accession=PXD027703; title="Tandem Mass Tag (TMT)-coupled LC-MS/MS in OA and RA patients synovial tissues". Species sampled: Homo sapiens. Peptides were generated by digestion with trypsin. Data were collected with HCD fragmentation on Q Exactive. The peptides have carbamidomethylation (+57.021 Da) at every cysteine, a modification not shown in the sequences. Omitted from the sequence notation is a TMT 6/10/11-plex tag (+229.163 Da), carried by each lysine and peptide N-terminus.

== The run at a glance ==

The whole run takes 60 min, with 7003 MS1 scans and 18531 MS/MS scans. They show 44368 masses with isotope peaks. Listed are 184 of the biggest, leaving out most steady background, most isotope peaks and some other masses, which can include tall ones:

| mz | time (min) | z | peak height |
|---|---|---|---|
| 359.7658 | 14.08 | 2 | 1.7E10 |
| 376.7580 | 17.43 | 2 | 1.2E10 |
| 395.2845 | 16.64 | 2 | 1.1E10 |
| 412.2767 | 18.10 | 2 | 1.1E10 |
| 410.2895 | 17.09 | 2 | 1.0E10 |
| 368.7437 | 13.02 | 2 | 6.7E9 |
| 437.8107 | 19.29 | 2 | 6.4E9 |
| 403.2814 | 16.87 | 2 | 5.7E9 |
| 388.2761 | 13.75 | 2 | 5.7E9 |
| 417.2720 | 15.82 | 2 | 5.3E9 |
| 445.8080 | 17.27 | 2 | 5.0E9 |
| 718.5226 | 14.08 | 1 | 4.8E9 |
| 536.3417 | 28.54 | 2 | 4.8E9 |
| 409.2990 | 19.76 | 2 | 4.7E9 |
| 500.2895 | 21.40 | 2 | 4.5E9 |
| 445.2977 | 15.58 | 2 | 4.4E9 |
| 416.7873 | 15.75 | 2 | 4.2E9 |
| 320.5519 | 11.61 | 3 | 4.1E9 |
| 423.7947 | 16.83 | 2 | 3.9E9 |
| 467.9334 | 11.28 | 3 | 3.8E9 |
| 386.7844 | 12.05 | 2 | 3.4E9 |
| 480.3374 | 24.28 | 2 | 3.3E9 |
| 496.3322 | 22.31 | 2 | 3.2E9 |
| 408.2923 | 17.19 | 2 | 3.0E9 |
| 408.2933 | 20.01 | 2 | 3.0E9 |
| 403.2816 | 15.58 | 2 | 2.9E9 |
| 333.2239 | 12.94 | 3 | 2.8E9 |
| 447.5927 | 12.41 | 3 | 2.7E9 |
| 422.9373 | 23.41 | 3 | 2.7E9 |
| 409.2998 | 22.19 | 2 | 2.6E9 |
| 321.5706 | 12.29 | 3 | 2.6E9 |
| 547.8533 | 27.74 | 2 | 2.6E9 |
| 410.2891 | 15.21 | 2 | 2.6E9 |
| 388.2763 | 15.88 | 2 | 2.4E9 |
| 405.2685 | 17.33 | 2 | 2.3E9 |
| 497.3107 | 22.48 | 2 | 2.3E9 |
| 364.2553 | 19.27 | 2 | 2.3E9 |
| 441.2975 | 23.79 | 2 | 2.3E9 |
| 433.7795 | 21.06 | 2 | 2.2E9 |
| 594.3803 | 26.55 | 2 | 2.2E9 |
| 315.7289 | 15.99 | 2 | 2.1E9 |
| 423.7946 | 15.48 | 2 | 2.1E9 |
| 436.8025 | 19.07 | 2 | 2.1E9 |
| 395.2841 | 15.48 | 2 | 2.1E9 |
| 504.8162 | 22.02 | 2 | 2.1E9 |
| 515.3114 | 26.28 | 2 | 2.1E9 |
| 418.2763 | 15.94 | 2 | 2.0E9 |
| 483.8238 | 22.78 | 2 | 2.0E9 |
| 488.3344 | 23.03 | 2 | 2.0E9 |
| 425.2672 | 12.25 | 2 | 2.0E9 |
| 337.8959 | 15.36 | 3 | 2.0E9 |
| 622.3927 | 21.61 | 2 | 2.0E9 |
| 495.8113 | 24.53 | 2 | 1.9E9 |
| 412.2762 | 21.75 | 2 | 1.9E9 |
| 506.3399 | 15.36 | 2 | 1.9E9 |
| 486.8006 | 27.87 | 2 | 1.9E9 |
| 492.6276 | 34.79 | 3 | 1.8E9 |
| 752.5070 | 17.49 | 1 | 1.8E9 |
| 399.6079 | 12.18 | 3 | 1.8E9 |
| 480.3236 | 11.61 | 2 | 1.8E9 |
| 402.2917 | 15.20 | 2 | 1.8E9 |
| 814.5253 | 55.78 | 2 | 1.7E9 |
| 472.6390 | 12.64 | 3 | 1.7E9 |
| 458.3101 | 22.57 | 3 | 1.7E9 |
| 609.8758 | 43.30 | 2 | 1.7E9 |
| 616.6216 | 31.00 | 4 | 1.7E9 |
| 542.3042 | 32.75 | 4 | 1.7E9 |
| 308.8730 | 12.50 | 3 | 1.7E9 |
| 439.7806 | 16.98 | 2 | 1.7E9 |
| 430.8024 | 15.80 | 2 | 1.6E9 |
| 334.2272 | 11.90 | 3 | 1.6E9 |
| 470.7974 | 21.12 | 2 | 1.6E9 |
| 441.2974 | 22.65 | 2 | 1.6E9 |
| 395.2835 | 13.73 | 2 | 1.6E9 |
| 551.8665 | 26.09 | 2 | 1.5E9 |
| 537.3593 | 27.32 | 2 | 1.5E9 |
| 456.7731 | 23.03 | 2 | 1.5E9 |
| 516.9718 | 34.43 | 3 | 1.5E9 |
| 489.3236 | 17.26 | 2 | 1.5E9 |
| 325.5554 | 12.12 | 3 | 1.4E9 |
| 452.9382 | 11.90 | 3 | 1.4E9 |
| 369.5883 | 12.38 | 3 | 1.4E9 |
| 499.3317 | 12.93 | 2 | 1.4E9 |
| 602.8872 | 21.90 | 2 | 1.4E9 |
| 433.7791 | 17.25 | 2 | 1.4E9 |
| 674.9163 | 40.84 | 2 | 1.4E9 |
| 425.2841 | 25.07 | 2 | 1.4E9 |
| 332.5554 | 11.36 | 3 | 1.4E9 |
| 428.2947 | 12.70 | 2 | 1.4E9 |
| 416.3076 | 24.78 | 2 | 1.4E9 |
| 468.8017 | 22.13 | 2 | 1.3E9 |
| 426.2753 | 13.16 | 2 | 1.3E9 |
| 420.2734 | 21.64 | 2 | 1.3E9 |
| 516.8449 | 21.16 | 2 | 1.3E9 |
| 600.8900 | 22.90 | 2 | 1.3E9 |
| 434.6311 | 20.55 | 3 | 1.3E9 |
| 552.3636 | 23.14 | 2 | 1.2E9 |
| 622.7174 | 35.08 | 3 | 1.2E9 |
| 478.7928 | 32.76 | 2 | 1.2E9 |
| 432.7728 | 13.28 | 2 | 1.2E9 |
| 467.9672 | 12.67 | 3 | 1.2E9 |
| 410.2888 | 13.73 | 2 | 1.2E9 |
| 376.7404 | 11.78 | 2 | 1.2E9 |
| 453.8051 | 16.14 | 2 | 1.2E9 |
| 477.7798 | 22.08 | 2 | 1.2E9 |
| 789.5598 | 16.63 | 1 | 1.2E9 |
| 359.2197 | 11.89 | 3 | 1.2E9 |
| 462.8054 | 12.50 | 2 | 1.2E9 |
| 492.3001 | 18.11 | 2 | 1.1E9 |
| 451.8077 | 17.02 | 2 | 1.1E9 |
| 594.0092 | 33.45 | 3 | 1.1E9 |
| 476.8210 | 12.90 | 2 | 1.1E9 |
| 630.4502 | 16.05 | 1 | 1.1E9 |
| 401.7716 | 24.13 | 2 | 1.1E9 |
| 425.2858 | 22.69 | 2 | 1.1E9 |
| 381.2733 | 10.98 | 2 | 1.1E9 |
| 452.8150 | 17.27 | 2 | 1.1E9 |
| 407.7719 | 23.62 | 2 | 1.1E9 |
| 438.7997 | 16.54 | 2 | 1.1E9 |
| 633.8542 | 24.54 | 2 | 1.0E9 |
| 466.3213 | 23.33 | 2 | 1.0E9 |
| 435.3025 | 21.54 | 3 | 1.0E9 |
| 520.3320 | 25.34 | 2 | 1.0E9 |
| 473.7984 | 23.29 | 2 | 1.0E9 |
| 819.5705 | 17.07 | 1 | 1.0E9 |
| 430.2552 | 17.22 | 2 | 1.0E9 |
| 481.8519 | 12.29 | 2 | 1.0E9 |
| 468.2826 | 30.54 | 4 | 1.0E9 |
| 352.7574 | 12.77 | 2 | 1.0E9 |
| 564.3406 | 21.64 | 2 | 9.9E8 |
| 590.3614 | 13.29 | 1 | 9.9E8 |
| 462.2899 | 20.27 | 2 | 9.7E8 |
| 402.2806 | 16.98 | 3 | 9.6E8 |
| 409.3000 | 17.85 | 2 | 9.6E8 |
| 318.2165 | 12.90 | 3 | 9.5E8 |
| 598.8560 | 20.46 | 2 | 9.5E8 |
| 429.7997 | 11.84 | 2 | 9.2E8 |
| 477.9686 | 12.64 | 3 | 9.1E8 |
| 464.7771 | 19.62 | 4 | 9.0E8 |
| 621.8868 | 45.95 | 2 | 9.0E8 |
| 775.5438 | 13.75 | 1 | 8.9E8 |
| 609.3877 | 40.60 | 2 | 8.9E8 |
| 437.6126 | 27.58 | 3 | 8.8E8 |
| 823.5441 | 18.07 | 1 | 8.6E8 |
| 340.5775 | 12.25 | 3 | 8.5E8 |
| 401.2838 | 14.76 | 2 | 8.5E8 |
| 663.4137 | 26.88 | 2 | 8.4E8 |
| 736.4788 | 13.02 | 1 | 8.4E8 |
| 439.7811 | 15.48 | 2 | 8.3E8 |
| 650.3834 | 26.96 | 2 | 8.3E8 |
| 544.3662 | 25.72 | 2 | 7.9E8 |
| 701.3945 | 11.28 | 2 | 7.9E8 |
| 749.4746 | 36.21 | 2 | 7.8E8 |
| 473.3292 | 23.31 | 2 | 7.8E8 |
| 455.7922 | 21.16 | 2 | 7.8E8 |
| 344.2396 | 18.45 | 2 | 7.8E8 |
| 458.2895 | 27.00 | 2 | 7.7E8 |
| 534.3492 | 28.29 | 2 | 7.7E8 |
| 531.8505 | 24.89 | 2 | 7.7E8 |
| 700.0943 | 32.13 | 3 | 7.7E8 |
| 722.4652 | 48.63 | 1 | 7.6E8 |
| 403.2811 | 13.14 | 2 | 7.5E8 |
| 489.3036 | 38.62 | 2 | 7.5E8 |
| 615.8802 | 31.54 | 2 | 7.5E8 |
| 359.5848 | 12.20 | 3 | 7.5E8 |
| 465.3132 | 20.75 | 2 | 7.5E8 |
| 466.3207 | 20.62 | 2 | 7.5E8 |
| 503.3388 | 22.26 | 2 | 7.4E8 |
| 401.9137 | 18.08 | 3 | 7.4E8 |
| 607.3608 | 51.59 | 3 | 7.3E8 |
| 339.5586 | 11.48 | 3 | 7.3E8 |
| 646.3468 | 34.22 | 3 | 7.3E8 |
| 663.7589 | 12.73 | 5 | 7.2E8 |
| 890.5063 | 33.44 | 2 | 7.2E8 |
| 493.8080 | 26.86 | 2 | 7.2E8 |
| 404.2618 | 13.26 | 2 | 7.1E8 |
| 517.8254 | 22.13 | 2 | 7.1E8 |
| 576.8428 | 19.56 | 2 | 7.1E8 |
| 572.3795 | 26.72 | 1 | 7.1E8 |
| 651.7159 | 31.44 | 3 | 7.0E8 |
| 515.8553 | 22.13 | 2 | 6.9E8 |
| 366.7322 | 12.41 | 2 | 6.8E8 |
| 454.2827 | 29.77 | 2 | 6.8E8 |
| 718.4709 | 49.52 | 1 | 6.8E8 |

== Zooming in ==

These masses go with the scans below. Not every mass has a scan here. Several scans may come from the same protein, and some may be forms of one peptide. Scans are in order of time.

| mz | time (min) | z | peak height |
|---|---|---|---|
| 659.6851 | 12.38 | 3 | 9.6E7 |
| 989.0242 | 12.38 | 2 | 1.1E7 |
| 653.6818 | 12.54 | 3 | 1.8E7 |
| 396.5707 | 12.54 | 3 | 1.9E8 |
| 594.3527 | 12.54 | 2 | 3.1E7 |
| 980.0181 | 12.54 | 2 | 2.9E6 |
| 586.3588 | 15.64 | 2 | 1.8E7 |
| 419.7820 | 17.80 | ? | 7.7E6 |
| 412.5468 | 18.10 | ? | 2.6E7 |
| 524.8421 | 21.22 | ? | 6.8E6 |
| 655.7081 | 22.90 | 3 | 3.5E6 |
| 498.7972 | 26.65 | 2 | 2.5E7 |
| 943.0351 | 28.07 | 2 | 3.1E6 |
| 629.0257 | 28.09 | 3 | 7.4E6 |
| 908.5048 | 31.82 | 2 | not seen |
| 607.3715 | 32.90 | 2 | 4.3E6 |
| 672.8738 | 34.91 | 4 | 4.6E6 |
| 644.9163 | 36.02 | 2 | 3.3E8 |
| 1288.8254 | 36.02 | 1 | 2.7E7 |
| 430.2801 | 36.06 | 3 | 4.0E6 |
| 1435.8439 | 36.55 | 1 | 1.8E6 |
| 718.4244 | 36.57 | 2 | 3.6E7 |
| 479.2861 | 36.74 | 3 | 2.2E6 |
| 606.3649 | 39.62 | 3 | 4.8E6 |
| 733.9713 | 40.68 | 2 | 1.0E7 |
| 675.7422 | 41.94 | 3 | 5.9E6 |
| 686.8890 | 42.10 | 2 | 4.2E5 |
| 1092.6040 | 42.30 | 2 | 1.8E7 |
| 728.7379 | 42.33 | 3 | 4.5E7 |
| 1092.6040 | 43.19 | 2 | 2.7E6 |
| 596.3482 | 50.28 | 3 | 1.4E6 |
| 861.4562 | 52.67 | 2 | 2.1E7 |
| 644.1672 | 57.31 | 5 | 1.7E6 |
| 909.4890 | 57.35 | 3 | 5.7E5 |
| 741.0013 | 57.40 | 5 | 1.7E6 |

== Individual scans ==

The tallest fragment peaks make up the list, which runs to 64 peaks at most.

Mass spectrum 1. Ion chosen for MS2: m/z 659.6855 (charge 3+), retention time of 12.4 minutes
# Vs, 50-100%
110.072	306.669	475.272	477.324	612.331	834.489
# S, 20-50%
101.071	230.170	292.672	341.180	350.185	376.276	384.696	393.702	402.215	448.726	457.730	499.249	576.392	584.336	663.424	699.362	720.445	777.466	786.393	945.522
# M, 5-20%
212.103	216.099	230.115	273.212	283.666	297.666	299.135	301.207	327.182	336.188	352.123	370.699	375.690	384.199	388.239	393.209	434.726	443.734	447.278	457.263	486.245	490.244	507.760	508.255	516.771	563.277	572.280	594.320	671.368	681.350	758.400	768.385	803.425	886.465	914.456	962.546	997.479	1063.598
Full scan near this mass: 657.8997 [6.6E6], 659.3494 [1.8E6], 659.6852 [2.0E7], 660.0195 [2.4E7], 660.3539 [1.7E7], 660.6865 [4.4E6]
Peak annotations: 376.276 [y1], 477.324 [y2], 576.392 [y3], 663.424 [y4], 720.445 [y5], 777.466 [y6], 834.489 [y7], 962.546 [y8], 1063.598 [y9], 301.207 [b1], 388.239 [b2], 475.272 [b3], 612.331 [b4], 306.669 [b4^2], 699.362 [b5], 350.185 [b5^2], 786.393 [b6], 393.702 [b6^2], 914.456 [b7], 457.730 [b7^2], 508.255 [b8^2], 572.280 [b9^2], 945.522 [y8-NH3], 457.263 [b3-H2O], 594.320 [b4-H2O], 297.666 [b4-H2O^2], 681.350 [b5-H2O], 341.180 [b5-H2O^2], 768.385 [b6-H2O], 384.696 [b6-H2O^2], 448.726 [b7-H2O^2], 499.249 [b8-H2O^2], 563.277 [b9-H2O^2], 273.212 [a1], 447.278 [a3], 584.336 [a4], 671.368 [a5], 758.400 [a6], 886.465 [a7], 212.103 [QT-H2O internal], 216.099 [SQ internal], 230.115 [QT internal], 101.071 [imm. Q], 110.072 [imm. H], 230.170 [whole tag]
Assignment: ASSHSSQTQGGGSVTK 0.99
Source protein: Prelamin-A/C (LMNA, P02545)

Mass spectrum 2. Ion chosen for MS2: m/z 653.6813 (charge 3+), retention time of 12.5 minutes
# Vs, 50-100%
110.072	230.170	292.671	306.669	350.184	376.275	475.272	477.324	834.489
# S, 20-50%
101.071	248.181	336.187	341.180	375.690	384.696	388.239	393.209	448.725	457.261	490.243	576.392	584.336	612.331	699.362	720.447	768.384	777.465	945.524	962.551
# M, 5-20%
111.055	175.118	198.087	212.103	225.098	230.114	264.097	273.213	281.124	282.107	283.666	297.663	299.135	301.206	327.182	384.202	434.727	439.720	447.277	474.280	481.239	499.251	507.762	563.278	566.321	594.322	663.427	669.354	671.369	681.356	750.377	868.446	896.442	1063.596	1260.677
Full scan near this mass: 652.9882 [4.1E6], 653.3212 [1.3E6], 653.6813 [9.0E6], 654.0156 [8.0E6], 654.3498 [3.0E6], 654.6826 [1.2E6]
Compared with scan 1, the neutral mass is about 18.01 Da lighter. Shared peaks include scan 1's y2, y3, y4, y5, y6, y7, y8 and y9. Moved by the same mass, divided by the ion's charge: scan 1's b6 to 768.384, b6^2 to 384.696, b7 to 896.442, b7^2 to 448.725, b8^2 to 499.251.
Peak annotations: 376.275 [y1], 477.324 [y2], 576.392 [y3], 663.427 [y4], 720.447 [y5], 777.465 [y6], 834.489 [y7], 962.551 [y8], 1063.596 [y9], 1260.677 [y11], 301.206 [b1], 388.239 [b2], 475.272 [b3], 612.331 [b4], 306.669 [b4^2], 699.362 [b5], 350.184 [b5^2], 768.384 [b6], 384.696 [b6^2], 896.442 [b7], 448.725 [b7^2], 499.251 [b8^2], 563.278 [b9^2], 945.524 [y8-NH3], 457.261 [b3-H2O], 594.322 [b4-H2O], 297.663 [b4-H2O^2], 681.356 [b5-H2O], 341.180 [b5-H2O^2], 750.377 [b6-H2O], 375.690 [b6-H2O^2], 439.720 [b7-H2O^2], 490.243 [b8-H2O^2], 273.213 [a1], 447.277 [a3], 584.336 [a4], 671.369 [a5], 868.446 [a7], 198.087 [S(-h2o)Q internal], 212.103 [QT-H2O internal], 225.098 [SH internal], 230.114 [QT internal], 281.124 [S(-h2o)QT-H2O internal], 299.135 [S(-h2o)QT internal], 101.071 [imm. Q], 110.072 [imm. H], 230.170 [whole tag]
Assignment: ASSHSS(-h2o)QTQGGGSVTK 0.85
Source protein: Prelamin-A/C (LMNA, P02545)

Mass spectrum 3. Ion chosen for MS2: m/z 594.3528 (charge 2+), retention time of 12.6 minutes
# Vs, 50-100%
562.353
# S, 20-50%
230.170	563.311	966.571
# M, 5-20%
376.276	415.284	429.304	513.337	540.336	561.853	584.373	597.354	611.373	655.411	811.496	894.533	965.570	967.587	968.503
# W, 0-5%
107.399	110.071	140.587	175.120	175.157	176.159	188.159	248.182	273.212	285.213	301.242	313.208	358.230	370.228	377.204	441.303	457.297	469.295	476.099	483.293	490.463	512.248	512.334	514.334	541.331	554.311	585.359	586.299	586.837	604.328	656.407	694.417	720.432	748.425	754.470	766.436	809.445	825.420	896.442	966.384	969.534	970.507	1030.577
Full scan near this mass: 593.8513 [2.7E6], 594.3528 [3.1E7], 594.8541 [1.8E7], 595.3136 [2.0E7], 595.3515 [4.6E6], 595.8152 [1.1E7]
Peak annotations: 376.276 [y1], 513.337 [y2], 584.373 [y3], 655.411 [y4], 754.470 [y5], 811.496 [y6], 377.204 [b1], 604.328 [b4], 370.228 [b2-CH4SO], 469.295 [b3-CH4SO], 540.336 [b4-CH4SO], 611.373 [b5-CH4SO], 748.425 [b6-CH4SO], 562.353 [prec-CH4SO^2], 110.071 [imm. H], 230.170 [whole tag]
Assignment: M(ox)GVAAHK 0.90
Source protein: Protein S100-A8 (S100A8, P05109)

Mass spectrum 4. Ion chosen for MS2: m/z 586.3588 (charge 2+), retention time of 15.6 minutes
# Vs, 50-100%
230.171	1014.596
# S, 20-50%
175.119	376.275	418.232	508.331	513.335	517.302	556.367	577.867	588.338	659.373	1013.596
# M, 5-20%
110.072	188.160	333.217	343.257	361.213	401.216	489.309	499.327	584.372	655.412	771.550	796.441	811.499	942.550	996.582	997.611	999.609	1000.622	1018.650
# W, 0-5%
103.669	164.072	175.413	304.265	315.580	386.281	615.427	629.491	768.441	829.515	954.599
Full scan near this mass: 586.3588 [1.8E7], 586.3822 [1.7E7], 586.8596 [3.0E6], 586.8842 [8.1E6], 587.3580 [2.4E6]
Against scan 3, this peptide measures about 15.99 Da lighter. Shared peaks include scan 3's y1, y2, y3, y4 and y6. Shifted by that mass: scan 3's b1 to 361.213, b4 to 588.338.
Peak annotations: 376.275 [y1], 513.335 [y2], 584.372 [y3], 655.412 [y4], 811.499 [y6], 361.213 [b1], 418.232 [b2], 517.302 [b3], 588.338 [b4], 659.373 [b5], 796.441 [b6], 333.217 [a1], 489.309 [a3], 768.441 [a6], 110.072 [imm. H], 230.171 [whole tag]
Assignment: MGVAAHK 0.90
Source protein: Protein S100-A8 (S100A8, P05109)

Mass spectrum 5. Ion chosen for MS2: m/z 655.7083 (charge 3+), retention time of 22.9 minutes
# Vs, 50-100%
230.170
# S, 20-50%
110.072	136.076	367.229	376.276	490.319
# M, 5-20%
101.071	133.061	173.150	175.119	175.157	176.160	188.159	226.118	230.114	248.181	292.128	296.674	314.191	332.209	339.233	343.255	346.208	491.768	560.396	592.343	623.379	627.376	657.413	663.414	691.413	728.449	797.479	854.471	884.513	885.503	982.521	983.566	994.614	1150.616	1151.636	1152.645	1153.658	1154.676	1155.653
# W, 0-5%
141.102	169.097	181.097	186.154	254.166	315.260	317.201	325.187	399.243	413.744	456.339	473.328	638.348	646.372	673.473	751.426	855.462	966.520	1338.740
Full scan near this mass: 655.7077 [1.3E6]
Peak annotations: 376.276 [y1], 490.319 [y2], 627.376 [y3], 314.191 [y3^2], 797.479 [y5], 399.243 [y5^2], 884.513 [y6], 983.566 [y7], 751.426 [y12^2], 367.229 [b1], 592.343 [b4], 296.674 [b4^2], 691.413 [b5], 346.208 [b5^2], 854.471 [b6], 982.521 [b7], 491.768 [b7^2], 1338.740 [b11], 1150.616 [b9-H2O], 339.233 [a1], 663.414 [a5], 141.102 [PA-CO internal], 169.097 [PA internal], 226.118 [PAG internal], 292.128 [YQ internal], 325.187 [PAGV internal], 101.071 [imm. Q], 110.072 [imm. H], 136.076 [imm. Y], 230.170 [whole tag]
Assignment: HPAGVYQVSGLHNK 0.99
Source protein: Tensin-1 (TNS1, Q9HBL0)

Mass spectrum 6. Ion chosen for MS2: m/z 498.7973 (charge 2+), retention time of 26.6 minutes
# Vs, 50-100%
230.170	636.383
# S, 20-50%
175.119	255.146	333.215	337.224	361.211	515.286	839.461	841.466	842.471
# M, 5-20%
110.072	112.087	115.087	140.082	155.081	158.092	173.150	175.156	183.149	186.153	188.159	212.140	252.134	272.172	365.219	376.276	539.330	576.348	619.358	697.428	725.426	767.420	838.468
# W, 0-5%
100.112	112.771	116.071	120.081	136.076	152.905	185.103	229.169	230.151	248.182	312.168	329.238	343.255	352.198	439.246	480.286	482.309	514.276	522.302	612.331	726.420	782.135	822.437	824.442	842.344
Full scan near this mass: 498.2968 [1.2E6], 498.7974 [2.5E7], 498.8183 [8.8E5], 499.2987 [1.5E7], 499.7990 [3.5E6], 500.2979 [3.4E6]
Peak annotations: 175.119 [y1], 272.172 [y2], 482.309 [y4], 539.330 [y5], 636.383 [y6], 361.211 [b1], 515.286 [b3], 725.426 [b5], 158.092 [y1-NH3], 255.146 [y2-NH3], 522.302 [y5-NH3], 619.358 [y6-NH3], 333.215 [a1], 697.428 [a5], 155.081 [PG internal], 252.134 [PGP internal], 365.219 [PGPL internal], 112.087 [imm. R-NH3], 230.170 [whole tag]
Assignment: MPGPLPR 0.99
Source protein: Fibromodulin (FMOD, Q06828)

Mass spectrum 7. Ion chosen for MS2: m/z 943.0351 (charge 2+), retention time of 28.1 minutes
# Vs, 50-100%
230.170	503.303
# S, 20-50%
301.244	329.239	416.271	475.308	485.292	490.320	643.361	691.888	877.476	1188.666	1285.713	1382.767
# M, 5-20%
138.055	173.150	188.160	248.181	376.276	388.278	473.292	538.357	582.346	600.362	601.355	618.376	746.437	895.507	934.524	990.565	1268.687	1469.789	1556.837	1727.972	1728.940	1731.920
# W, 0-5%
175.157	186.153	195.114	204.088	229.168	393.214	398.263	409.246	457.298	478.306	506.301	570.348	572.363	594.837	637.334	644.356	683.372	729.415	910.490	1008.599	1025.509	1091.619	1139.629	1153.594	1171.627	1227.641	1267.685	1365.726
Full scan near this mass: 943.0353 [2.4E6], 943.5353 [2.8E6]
Peak annotations: 376.276 [y1], 490.320 [y2], 618.376 [y3], 746.437 [y4], 877.476 [y5], 990.565 [y6], 1091.619 [y7], 1188.666 [y8], 594.837 [y8^2], 1285.713 [y9], 643.361 [y9^2], 1382.767 [y10], 691.888 [y10^2], 1469.789 [y11], 1556.837 [y12], 329.239 [b1], 416.271 [b2], 503.303 [b3], 600.362 [b4], 895.507 [b7], 1008.599 [b8], 1139.629 [b9], 1267.685 [b10], 473.292 [y2-NH3], 601.355 [y3-NH3], 729.415 [y4-NH3], 1171.627 [y8-NH3], 1268.687 [y9-NH3], 1365.726 [y10-NH3], 683.372 [y10-NH3^2], 398.263 [b2-H2O], 485.292 [b3-H2O], 582.346 [b4-H2O], 301.244 [a1], 388.278 [a2], 475.308 [a3], 572.363 [a4], 934.524 [prec-NH3^2], 195.114 [PP internal], 393.214 [PPPT internal], 409.246 [PPTI internal], 506.301 [PPPTI internal], 637.334 [PPPTIM internal], 230.170 [whole tag]
Assignment: VSSPPPTIMQQNK 0.99
Source protein: Tensin-1 (TNS1, Q9HBL0)

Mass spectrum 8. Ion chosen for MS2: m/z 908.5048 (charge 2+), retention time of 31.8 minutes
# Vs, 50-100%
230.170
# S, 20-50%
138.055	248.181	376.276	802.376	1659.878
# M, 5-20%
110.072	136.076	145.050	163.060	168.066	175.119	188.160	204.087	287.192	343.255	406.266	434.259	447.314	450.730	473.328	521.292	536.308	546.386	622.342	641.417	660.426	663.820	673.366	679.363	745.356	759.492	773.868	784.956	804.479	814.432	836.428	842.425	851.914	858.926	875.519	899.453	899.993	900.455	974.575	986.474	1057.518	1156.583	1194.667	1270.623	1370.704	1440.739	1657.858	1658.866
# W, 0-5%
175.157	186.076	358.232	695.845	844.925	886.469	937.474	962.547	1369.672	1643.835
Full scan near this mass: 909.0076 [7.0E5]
Peak annotations: 376.276 [y1], 447.314 [y2], 546.386 [y3], 660.426 [y4], 759.492 [y5], 974.575 [y8], 1194.667 [y10], 287.192 [b1], 434.259 [b2], 521.292 [b3], 622.342 [b4], 679.363 [b5], 842.425 [b6], 899.453 [b7], 986.474 [b8], 1057.518 [b9], 1156.583 [b10], 1270.623 [b11], 1440.739 [b13], 406.266 [a2], 814.432 [a6], 899.993 [prec-NH3^2], 136.076 [imm. Y], 230.170 [whole tag]
Assignment: GFSTGYGSAVNVAK 0.99
Source protein: All-trans-retinol dehydrogenase [NAD(+)] ADH1B (ADH1B, P00325) (or a close relative)

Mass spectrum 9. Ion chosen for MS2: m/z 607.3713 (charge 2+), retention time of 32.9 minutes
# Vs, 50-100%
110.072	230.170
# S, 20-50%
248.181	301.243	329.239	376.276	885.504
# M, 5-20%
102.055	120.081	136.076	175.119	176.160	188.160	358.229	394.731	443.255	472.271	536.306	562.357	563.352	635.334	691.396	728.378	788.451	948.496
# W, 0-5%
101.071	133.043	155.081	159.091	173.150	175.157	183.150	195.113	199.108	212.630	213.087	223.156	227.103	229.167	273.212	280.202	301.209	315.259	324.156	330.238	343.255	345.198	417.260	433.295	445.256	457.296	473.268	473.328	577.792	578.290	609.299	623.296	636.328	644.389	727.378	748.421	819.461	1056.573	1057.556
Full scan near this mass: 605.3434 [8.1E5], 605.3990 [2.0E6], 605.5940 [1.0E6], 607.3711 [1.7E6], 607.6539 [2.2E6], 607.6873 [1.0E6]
Peak annotations: none
Assignment: no confident match

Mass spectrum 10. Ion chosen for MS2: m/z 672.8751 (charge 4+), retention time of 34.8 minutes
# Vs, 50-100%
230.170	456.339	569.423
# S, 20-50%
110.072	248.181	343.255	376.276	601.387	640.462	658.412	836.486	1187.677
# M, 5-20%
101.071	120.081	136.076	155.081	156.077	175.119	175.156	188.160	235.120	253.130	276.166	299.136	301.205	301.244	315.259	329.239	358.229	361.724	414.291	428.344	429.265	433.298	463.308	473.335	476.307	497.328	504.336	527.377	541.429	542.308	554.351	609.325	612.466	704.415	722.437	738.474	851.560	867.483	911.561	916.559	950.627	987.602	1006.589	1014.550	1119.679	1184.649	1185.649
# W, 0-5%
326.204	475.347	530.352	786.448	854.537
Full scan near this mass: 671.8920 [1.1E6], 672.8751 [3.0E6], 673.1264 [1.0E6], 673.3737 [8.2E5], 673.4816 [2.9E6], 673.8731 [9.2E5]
Peak annotations: 376.276 [y1], 433.298 [y2], 504.336 [y3], 601.387 [y4], 658.412 [y5], 854.537 [y7], 911.561 [y8], 1184.649 [y11], 497.328 [b3], 554.351 [b4], 722.437 [b6], 836.486 [b8], 1006.589 [b10], 1119.679 [b11], 299.136 [P(ox)GQ internal], 101.071 [imm. Q], 230.170 [whole tag]
Assignment: GPLGPAGGIGLP(ox)GQSGSEGPVGPAGK 0.70
Source protein: Collagen alpha-3(V) chain (COL5A3, P25940), if the peptide is right

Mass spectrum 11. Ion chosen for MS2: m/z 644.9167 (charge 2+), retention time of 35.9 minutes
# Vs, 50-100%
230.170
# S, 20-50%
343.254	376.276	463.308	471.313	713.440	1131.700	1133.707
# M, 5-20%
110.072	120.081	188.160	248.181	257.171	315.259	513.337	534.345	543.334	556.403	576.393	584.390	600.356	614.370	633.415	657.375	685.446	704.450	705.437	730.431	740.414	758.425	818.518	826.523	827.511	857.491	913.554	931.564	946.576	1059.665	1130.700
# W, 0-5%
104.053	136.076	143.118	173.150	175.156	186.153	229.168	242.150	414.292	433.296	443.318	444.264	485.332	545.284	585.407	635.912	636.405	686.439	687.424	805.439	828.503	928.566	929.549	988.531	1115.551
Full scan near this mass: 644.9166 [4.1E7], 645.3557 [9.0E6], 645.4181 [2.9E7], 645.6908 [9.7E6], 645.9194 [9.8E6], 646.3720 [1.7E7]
Peak annotations: 376.276 [y1], 463.308 [y2], 576.393 [y3], 705.437 [y4], 818.518 [y5], 946.576 [y6], 343.254 [b1], 471.313 [b2], 713.440 [b4], 826.523 [b5], 913.554 [b6], 687.424 [y4-H2O], 928.566 [y6-H2O], 929.549 [y6-NH3], 315.259 [a1], 443.318 [a2], 556.403 [a3], 685.446 [a4], 635.912 [prec-H2O^2], 636.405 [prec-NH3^2], 242.150 [QL internal], 230.170 [whole tag]
Assignment: LQLELSK 0.99
Source protein: Prelamin-A/C (LMNA, P02545) (or a close relative)

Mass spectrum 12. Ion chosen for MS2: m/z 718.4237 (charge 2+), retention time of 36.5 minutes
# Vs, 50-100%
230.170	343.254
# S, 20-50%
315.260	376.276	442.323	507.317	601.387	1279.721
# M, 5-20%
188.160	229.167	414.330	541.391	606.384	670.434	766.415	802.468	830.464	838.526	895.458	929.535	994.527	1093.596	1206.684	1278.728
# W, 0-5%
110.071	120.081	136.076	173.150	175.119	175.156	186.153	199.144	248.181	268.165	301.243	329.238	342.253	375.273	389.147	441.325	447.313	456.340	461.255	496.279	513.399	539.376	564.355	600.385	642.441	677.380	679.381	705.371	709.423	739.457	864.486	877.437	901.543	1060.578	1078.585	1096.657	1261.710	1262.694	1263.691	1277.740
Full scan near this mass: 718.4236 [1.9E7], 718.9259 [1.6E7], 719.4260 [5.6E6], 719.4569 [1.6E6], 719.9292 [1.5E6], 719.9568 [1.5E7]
Peak annotations: 376.276 [y1], 507.317 [y2], 606.384 [y3], 766.415 [y4], 895.458 [y5], 994.527 [y6], 1093.596 [y7], 343.254 [b1], 442.323 [b2], 541.391 [b3], 670.434 [b4], 830.464 [b5], 929.535 [b6], 1060.578 [b7], 315.260 [a1], 414.330 [a2], 513.399 [a3], 642.441 [a4], 802.468 [a5], 901.543 [a6], 709.423 [prec-H2O^2], 199.144 [VV internal], 389.147 [VEC internal], 230.170 [whole tag]
Assignment: LVVECVMK 0.99
Source protein: Fatty acid-binding protein, adipocyte (FABP4, P15090)

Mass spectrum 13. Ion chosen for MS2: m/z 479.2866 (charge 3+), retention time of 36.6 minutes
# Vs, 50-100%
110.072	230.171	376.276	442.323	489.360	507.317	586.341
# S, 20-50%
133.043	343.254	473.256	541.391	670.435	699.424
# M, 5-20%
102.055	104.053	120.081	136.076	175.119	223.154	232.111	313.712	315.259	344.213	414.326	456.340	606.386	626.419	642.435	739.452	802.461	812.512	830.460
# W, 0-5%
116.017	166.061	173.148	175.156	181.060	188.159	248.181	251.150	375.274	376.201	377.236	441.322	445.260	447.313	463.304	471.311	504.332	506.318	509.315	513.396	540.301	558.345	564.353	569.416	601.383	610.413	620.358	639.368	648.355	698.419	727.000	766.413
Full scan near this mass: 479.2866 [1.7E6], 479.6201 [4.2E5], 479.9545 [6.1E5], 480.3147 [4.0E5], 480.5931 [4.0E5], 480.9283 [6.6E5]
Same neutral mass as scan 12, at another charge and at about the same time. Shared peaks include that scan's b2, b3, b4, b5, y1, y2, y3 and y4.
Peak annotations: 376.276 [y1], 507.317 [y2], 606.386 [y3], 766.413 [y4], 343.254 [b1], 442.323 [b2], 541.391 [b3], 670.435 [b4], 830.460 [b5], 315.259 [a1], 414.326 [a2], 513.396 [a3], 642.435 [a4], 102.055 [imm. E], 104.053 [imm. M], 133.043 [imm. C(cam)], 230.171 [whole tag]
Assignment: LVVECVMK 0.99
Source protein: Fatty acid-binding protein, adipocyte (FABP4, P15090)

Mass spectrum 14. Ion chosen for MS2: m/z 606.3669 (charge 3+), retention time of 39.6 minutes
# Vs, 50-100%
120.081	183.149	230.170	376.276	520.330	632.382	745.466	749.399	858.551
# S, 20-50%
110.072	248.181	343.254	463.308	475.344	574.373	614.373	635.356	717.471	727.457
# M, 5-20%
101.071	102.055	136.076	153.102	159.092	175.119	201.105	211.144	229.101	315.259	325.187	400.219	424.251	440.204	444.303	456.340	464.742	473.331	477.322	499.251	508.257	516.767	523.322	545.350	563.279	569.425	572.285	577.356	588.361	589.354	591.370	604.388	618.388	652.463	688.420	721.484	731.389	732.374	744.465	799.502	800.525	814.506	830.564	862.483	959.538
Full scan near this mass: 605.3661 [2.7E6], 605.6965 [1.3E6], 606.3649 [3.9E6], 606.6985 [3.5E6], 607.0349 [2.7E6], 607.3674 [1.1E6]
Peak annotations: 376.276 [y1], 463.308 [y2], 520.330 [y3], 635.356 [y4], 749.399 [y5], 862.483 [y6], 959.538 [y7], 343.254 [b1], 444.303 [b2], 545.350 [b3], 632.382 [b4], 745.466 [b5], 858.551 [b6], 731.389 [y5-H2O], 732.374 [y5-NH3], 614.373 [b4-H2O], 727.457 [b5-H2O], 315.259 [a1], 604.388 [a4], 717.471 [a5], 183.149 [LP-CO internal], 211.144 [LP internal], 325.187 [PIN internal], 230.170 [whole tag]
Assignment: ITTSLLPINN(deam)GSK 0.99
Source protein: Sorting nexin-1 (SNX1, Q13596)

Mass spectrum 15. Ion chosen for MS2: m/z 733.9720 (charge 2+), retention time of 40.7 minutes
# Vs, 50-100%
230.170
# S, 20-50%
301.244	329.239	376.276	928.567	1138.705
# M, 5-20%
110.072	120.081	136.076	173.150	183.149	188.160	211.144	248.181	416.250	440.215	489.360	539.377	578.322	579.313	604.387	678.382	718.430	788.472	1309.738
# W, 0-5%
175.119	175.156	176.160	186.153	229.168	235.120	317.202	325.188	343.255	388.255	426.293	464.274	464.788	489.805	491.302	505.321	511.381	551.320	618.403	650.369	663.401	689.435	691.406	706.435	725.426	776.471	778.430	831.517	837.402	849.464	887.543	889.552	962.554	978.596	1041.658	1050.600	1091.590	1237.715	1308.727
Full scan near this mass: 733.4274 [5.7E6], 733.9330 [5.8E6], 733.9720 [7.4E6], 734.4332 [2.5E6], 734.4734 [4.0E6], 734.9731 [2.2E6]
Peak annotations: 376.276 [y1], 489.360 [y2], 604.387 [y3], 718.430 [y4], 831.517 [y5], 928.567 [y6], 464.788 [y6^2], 1041.658 [y7], 1138.705 [y8], 329.239 [b1], 426.293 [b2], 539.377 [b3], 301.244 [a1], 511.381 [a3], 325.188 [PIN internal], 440.215 [PIND internal], 230.170 [whole tag]
Assignment: VPLPINDLK 0.99
Source protein: Epsilon-sarcoglycan (SGCE, O43556)
Likely also present: SFNLSALEK/2 at m/z 733.94, with 464.274 [b2], 505.321 [y2], 618.403 [y3], 776.471 [y5], 778.430 [b5], 849.464 [b6], 889.552 [y6], 962.554 [b7], 1091.590 [b8]

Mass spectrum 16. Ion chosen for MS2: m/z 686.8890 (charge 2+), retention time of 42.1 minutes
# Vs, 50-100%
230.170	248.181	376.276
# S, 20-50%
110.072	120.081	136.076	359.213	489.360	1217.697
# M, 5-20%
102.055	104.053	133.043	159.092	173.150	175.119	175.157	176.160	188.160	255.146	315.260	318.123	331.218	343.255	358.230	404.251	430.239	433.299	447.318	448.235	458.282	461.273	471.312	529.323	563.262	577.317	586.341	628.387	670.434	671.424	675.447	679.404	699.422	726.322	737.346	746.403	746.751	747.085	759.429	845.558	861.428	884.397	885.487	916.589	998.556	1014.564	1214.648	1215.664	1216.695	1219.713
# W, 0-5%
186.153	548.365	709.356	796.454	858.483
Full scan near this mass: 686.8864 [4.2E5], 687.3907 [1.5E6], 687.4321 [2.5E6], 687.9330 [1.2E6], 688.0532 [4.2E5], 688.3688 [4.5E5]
Peak annotations: 376.276 [y1], 489.360 [y2], 796.454 [y4], 1014.564 [y6], 359.213 [b1], 577.317 [b3], 737.346 [b4], 331.218 [a1], 709.356 [a4], 102.055 [imm. E], 120.081 [imm. F], 133.043 [imm. C(cam)], 230.170 [whole tag]
Assignment: EAFCFLK 0.95
Source protein: Schlafen family member 11 (SLFN11, Q7Z7L1)

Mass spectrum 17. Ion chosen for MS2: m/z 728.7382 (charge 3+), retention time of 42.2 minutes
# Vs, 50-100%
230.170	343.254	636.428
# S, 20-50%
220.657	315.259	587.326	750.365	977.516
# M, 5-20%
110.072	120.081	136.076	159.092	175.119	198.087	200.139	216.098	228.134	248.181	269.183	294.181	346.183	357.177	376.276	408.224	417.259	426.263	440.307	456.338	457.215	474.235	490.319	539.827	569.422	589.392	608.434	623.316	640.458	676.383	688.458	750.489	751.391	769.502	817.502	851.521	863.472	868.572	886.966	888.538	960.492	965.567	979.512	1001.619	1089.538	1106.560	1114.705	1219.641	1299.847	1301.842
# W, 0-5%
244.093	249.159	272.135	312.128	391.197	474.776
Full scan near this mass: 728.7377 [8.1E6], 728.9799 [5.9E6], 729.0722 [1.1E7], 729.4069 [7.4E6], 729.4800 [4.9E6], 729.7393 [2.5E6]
Peak annotations: 175.119 [y1], 346.183 [y3], 587.326 [y5], 863.472 [y7], 977.516 [y8], 1106.560 [y9], 1219.641 [y10], 343.254 [b1], 440.307 [b2], 636.428 [b4], 851.521 [b6], 965.567 [b7], 272.135 [y2-NH3], 457.215 [y4-NH3], 960.492 [y8-NH3], 1089.538 [y9-NH3], 315.259 [a1], 608.434 [a4], 198.087 [NT-H2O internal], 200.139 [NL-CO internal], 216.098 [NT internal], 228.134 [NL internal], 244.093 [EN internal], 294.181 [PPV internal], 357.177 [NLE internal], 391.197 [NLY internal], 408.224 [PPVN internal], 623.316 [PPVNTN internal], 136.076 [imm. Y], 230.170 [whole tag]
Assignment: IPPVNTNLENLYLQGNR 0.99
Source protein: Fibromodulin (FMOD, Q06828)

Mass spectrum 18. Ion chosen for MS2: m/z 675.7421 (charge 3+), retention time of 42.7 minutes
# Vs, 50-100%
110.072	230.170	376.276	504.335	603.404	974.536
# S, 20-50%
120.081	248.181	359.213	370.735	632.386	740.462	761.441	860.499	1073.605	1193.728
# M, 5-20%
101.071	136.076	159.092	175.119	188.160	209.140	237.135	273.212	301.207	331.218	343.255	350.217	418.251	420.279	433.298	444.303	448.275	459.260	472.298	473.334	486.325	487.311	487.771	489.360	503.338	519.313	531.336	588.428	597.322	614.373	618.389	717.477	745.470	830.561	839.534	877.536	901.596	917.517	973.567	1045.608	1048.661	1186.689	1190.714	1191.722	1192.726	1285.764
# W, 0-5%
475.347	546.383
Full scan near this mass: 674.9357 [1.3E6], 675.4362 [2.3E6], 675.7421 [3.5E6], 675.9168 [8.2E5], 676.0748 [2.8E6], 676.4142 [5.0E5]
Peak annotations: 376.276 [y1], 504.335 [y2], 603.404 [y3], 740.462 [y4], 370.735 [y4^2], 839.534 [y5], 418.251 [b2], 531.336 [b3], 632.386 [b4], 745.470 [b5], 860.499 [b6], 917.517 [b7], 974.536 [b8], 1073.605 [b9], 1186.689 [b10], 1285.764 [b11], 761.441 [b13^2], 486.325 [y2-H2O], 487.311 [y2-NH3], 614.373 [b4-H2O], 503.338 [a3], 1045.608 [a9], 209.140 [VH-CO internal], 237.135 [VH internal], 350.217 [LVH internal], 101.071 [imm. Q], 110.072 [imm. H], 230.170 [whole tag]
Assignment: STITLDGGVLVHVQK 0.99
Source protein: Fatty acid-binding protein, adipocyte (FABP4, P15090)
Likely also present: AFALEVIK/2 at m/z 674.94, with 448.275 [b2], 489.360 [y2], 519.313 [b3], 588.428 [y3], 717.477 [y4], 830.561 [y5], 901.596 [y6], 1048.661 [y7]

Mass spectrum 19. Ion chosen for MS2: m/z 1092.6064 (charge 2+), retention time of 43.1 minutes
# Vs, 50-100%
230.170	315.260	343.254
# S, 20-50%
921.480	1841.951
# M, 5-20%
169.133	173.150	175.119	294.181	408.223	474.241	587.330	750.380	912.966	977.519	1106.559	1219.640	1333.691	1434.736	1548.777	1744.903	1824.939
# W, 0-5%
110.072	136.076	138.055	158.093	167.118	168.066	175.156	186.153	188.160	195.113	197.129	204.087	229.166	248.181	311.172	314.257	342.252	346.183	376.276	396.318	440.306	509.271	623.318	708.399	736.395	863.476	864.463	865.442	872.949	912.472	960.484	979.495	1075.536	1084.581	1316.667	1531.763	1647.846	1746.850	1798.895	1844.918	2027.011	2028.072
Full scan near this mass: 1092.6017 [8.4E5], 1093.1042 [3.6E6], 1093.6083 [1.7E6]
Same neutral mass as scan 17, in a different charge state. The peaks in common include that scan's b2, y1, y3, y5, y7, y8, y9 and y10.
Peak annotations: 175.119 [y1], 346.183 [y3], 474.241 [y4], 587.330 [y5], 750.380 [y6], 863.476 [y7], 977.519 [y8], 1106.559 [y9], 1219.640 [y10], 1333.691 [y11], 1434.736 [y12], 1548.777 [y13], 1647.846 [y14], 1744.903 [y15], 872.949 [y15^2], 1841.951 [y16], 921.480 [y16^2], 343.254 [b1], 440.306 [b2], 158.093 [y1-NH3], 960.484 [y8-NH3], 1316.667 [y11-NH3], 1531.763 [y13-NH3], 1824.939 [y16-NH3], 912.472 [y16-H2O^2], 912.966 [y16-NH3^2], 315.260 [a1], 167.118 [PP-CO internal], 169.133 [PV-CO internal], 195.113 [PP internal], 197.129 [PV internal], 294.181 [PPV internal], 311.172 [PVN internal], 408.223 [PPVN internal], 509.271 [PPVNT internal], 623.318 [PPVNTN internal], 136.076 [imm. Y], 230.170 [whole tag]
Assignment: IPPVNTNLENLYLQGNR 0.99
Source protein: Fibromodulin (FMOD, Q06828)

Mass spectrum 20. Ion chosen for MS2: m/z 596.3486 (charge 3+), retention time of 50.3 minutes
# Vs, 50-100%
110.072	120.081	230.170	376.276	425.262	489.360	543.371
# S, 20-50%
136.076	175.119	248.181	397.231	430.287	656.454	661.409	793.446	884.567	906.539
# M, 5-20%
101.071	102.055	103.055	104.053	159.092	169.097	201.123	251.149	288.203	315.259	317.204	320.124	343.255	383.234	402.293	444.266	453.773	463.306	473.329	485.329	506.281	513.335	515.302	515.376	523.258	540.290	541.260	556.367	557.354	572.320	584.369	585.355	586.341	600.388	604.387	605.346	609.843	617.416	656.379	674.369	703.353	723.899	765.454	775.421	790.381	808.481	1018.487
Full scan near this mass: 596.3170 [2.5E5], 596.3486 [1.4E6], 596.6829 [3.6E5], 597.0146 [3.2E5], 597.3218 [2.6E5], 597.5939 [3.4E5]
Peak annotations: 175.119 [y1], 288.203 [y2], 425.262 [y3], 540.290 [y4], 703.353 [y5], 790.381 [y6], 317.204 [b1], 430.287 [b2], 543.371 [b3], 656.454 [b4], 884.567 [b6], 523.258 [y4-NH3], 402.293 [a2], 515.376 [a3], 110.072 [imm. H], 136.076 [imm. Y], 230.170 [whole tag]
Assignment: SLILLDLSYN(deam)HLR 0.99
Source protein: Fibromodulin (FMOD, Q06828)

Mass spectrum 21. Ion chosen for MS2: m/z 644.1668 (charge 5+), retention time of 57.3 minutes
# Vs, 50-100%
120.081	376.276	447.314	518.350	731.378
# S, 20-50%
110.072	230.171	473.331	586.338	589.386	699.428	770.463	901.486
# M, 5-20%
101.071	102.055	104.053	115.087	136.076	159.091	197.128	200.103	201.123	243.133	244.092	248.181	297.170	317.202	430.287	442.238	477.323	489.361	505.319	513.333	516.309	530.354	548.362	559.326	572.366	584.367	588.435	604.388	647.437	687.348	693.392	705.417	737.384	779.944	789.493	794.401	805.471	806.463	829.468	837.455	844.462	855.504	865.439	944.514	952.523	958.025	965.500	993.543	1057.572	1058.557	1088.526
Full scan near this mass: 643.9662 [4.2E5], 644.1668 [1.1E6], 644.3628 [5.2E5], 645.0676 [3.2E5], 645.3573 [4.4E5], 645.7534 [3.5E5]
Peak annotations: 376.276 [y1], 447.314 [y2], 518.350 [y3], 589.386 [y4], 829.468 [y14^2], 317.202 [b1], 430.287 [b2], 559.326 [b3], 731.378 [b5], 844.462 [b6], 1088.526 [b8], 779.944 [b10^2], 837.455 [b11^2], 901.486 [b12^2], 958.025 [b13^2], 993.543 [b14^2], 1057.572 [b15^2], 572.366 [y4-NH3], 200.103 [AQ internal], 201.123 [SL internal], 243.133 [LE internal], 244.092 [DQ internal], 101.071 [imm. Q], 102.055 [imm. E], 230.171 [whole tag]
Assignment: SLEGDLEDLKDQIAQLEASLAAAK isolated at M+1 0.99
Source protein: Lamin-B1 (LMNB1, P20700)

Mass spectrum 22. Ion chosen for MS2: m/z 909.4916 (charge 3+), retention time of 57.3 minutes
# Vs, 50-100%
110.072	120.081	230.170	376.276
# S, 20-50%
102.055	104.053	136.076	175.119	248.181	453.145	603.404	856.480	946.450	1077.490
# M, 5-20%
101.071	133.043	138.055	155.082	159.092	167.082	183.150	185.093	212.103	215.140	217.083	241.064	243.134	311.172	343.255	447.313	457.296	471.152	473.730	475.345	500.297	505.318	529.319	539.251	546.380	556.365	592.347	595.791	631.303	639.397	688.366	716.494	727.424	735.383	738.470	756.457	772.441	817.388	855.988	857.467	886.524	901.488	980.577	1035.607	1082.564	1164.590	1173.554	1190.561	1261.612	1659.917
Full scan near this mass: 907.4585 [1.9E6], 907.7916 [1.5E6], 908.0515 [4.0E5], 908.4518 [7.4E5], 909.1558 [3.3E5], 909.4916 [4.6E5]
Peak annotations: 376.276 [y1], 475.345 [y2], 546.380 [y3], 603.404 [y4], 716.494 [y5], 1035.607 [y8], 688.366 [b4], 946.450 [b6], 1077.490 [b7], 1190.561 [b8], 1261.612 [b9], 1173.554 [b8-NH3], 102.055 [imm. E], 104.053 [imm. M], 120.081 [imm. F], 230.170 [whole tag]
Assignment: NMNVEEMLASEVLGDFLGAVK isolated at M+2 0.99
Source protein: Epsilon-sarcoglycan (SGCE, O43556)

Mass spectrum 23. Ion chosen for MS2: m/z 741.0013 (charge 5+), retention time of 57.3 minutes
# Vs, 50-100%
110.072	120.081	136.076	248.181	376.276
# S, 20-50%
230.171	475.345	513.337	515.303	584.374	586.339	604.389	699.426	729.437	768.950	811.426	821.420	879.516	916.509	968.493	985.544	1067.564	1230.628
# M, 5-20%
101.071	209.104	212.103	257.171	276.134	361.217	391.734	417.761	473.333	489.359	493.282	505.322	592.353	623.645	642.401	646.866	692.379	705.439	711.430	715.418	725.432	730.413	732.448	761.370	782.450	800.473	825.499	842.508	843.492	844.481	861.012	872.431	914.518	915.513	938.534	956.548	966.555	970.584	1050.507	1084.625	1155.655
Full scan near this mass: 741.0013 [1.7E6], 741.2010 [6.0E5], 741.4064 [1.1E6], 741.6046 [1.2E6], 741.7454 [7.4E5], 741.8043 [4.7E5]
Peak annotations: none
Assignment: no confident match

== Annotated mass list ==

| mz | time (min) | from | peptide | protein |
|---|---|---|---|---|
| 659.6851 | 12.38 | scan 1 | ASSHSSQTQGGGSVTK | LMNA |
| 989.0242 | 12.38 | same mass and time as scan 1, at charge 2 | ASSHSSQTQGGGSVTK | LMNA |
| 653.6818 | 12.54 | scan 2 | ASSHSS(-h2o)QTQGGGSVTK | LMNA |
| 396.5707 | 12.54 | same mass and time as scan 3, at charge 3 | M(ox)GVAAHK | S100A8 |
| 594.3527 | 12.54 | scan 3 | M(ox)GVAAHK | S100A8 |
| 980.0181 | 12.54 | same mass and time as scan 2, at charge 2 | ASSHSS(-h2o)QTQGGGSVTK | LMNA |
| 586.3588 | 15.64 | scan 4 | MGVAAHK | S100A8 |
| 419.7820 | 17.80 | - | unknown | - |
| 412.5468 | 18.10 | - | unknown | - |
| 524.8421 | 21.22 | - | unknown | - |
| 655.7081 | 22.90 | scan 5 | HPAGVYQVSGLHNK | TNS1 |
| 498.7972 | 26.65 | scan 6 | MPGPLPR | FMOD |
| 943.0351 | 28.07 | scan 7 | VSSPPPTIMQQNK | TNS1 |
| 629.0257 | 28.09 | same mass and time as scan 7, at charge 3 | VSSPPPTIMQQNK | TNS1 |
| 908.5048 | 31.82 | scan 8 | GFSTGYGSAVNVAK | ADH1B (or a close relative) |
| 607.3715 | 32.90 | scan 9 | unknown | - |
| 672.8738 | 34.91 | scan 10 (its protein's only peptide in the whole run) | GPLGPAGGIGLP(ox)GQSGSEGPVGPAGK (uncertain) | COL5A3, if the peptide is right (rests on one peptide) |
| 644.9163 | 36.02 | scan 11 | LQLELSK | LMNA (or a close relative) |
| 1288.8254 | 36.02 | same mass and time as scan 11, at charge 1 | LQLELSK | LMNA (or a close relative) |
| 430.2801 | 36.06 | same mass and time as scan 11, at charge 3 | LQLELSK | LMNA (or a close relative) |
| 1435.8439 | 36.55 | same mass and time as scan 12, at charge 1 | LVVECVMK | FABP4 |
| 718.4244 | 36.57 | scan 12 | LVVECVMK | FABP4 |
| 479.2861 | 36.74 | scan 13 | LVVECVMK | FABP4 |
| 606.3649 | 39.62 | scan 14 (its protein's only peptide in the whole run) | ITTSLLPINN(deam)GSK | SNX1 (rests on one peptide) |
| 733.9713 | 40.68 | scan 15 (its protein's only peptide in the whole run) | VPLPINDLK | SGCE (rests on one peptide) |
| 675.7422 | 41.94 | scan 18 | STITLDGGVLVHVQK | FABP4 |
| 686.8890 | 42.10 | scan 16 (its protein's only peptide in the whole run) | EAFCFLK | SLFN11 (rests on one peptide) |
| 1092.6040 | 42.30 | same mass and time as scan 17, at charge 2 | IPPVNTNLENLYLQGNR | FMOD |
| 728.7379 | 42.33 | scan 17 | IPPVNTNLENLYLQGNR | FMOD |
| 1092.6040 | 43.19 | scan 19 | IPPVNTNLENLYLQGNR | FMOD |
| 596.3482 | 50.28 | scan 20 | SLILLDLSYN(deam)HLR | FMOD |
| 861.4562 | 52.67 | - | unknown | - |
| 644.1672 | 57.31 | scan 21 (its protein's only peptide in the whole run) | SLEGDLEDLKDQIAQLEASLAAAK isolated at M+1 | LMNB1 (rests on one peptide) |
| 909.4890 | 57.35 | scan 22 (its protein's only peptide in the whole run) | NMNVEEMLASEVLGDFLGAVK isolated at M+2 | SGCE (rests on one peptide) |
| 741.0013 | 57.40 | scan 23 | unknown | - |

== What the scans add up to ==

- Scans 1, 2 and 11: 2 peptides of Prelamin-A/C (LMNA, P02545). These scans cover residues 102-108 and 402-417 of its 664 residues. 1 of the peptides could also come from a close relative.
- Scans 5 and 7: 2 peptides of Tensin-1 (TNS1, Q9HBL0). These scans cover residues 1353-1366 and 1607-1619 of its 1839 residues.
- Scans 6, 17, 19 and 20: 3 peptides of Fibromodulin (FMOD, Q06828). These scans cover residues 170-176, 224-236 and 308-324 of its 376 residues.
- Scans 12, 13 and 18: 2 peptides of Fatty acid-binding protein, adipocyte (FABP4, P15090). These scans cover residues 83-97 and 114-121 of its 132 residues.
- Scans 15 and 22: 2 peptides of Epsilon-sarcoglycan (SGCE, O43556). These scans cover residues 168-188 and 211-219 of its 437 residues.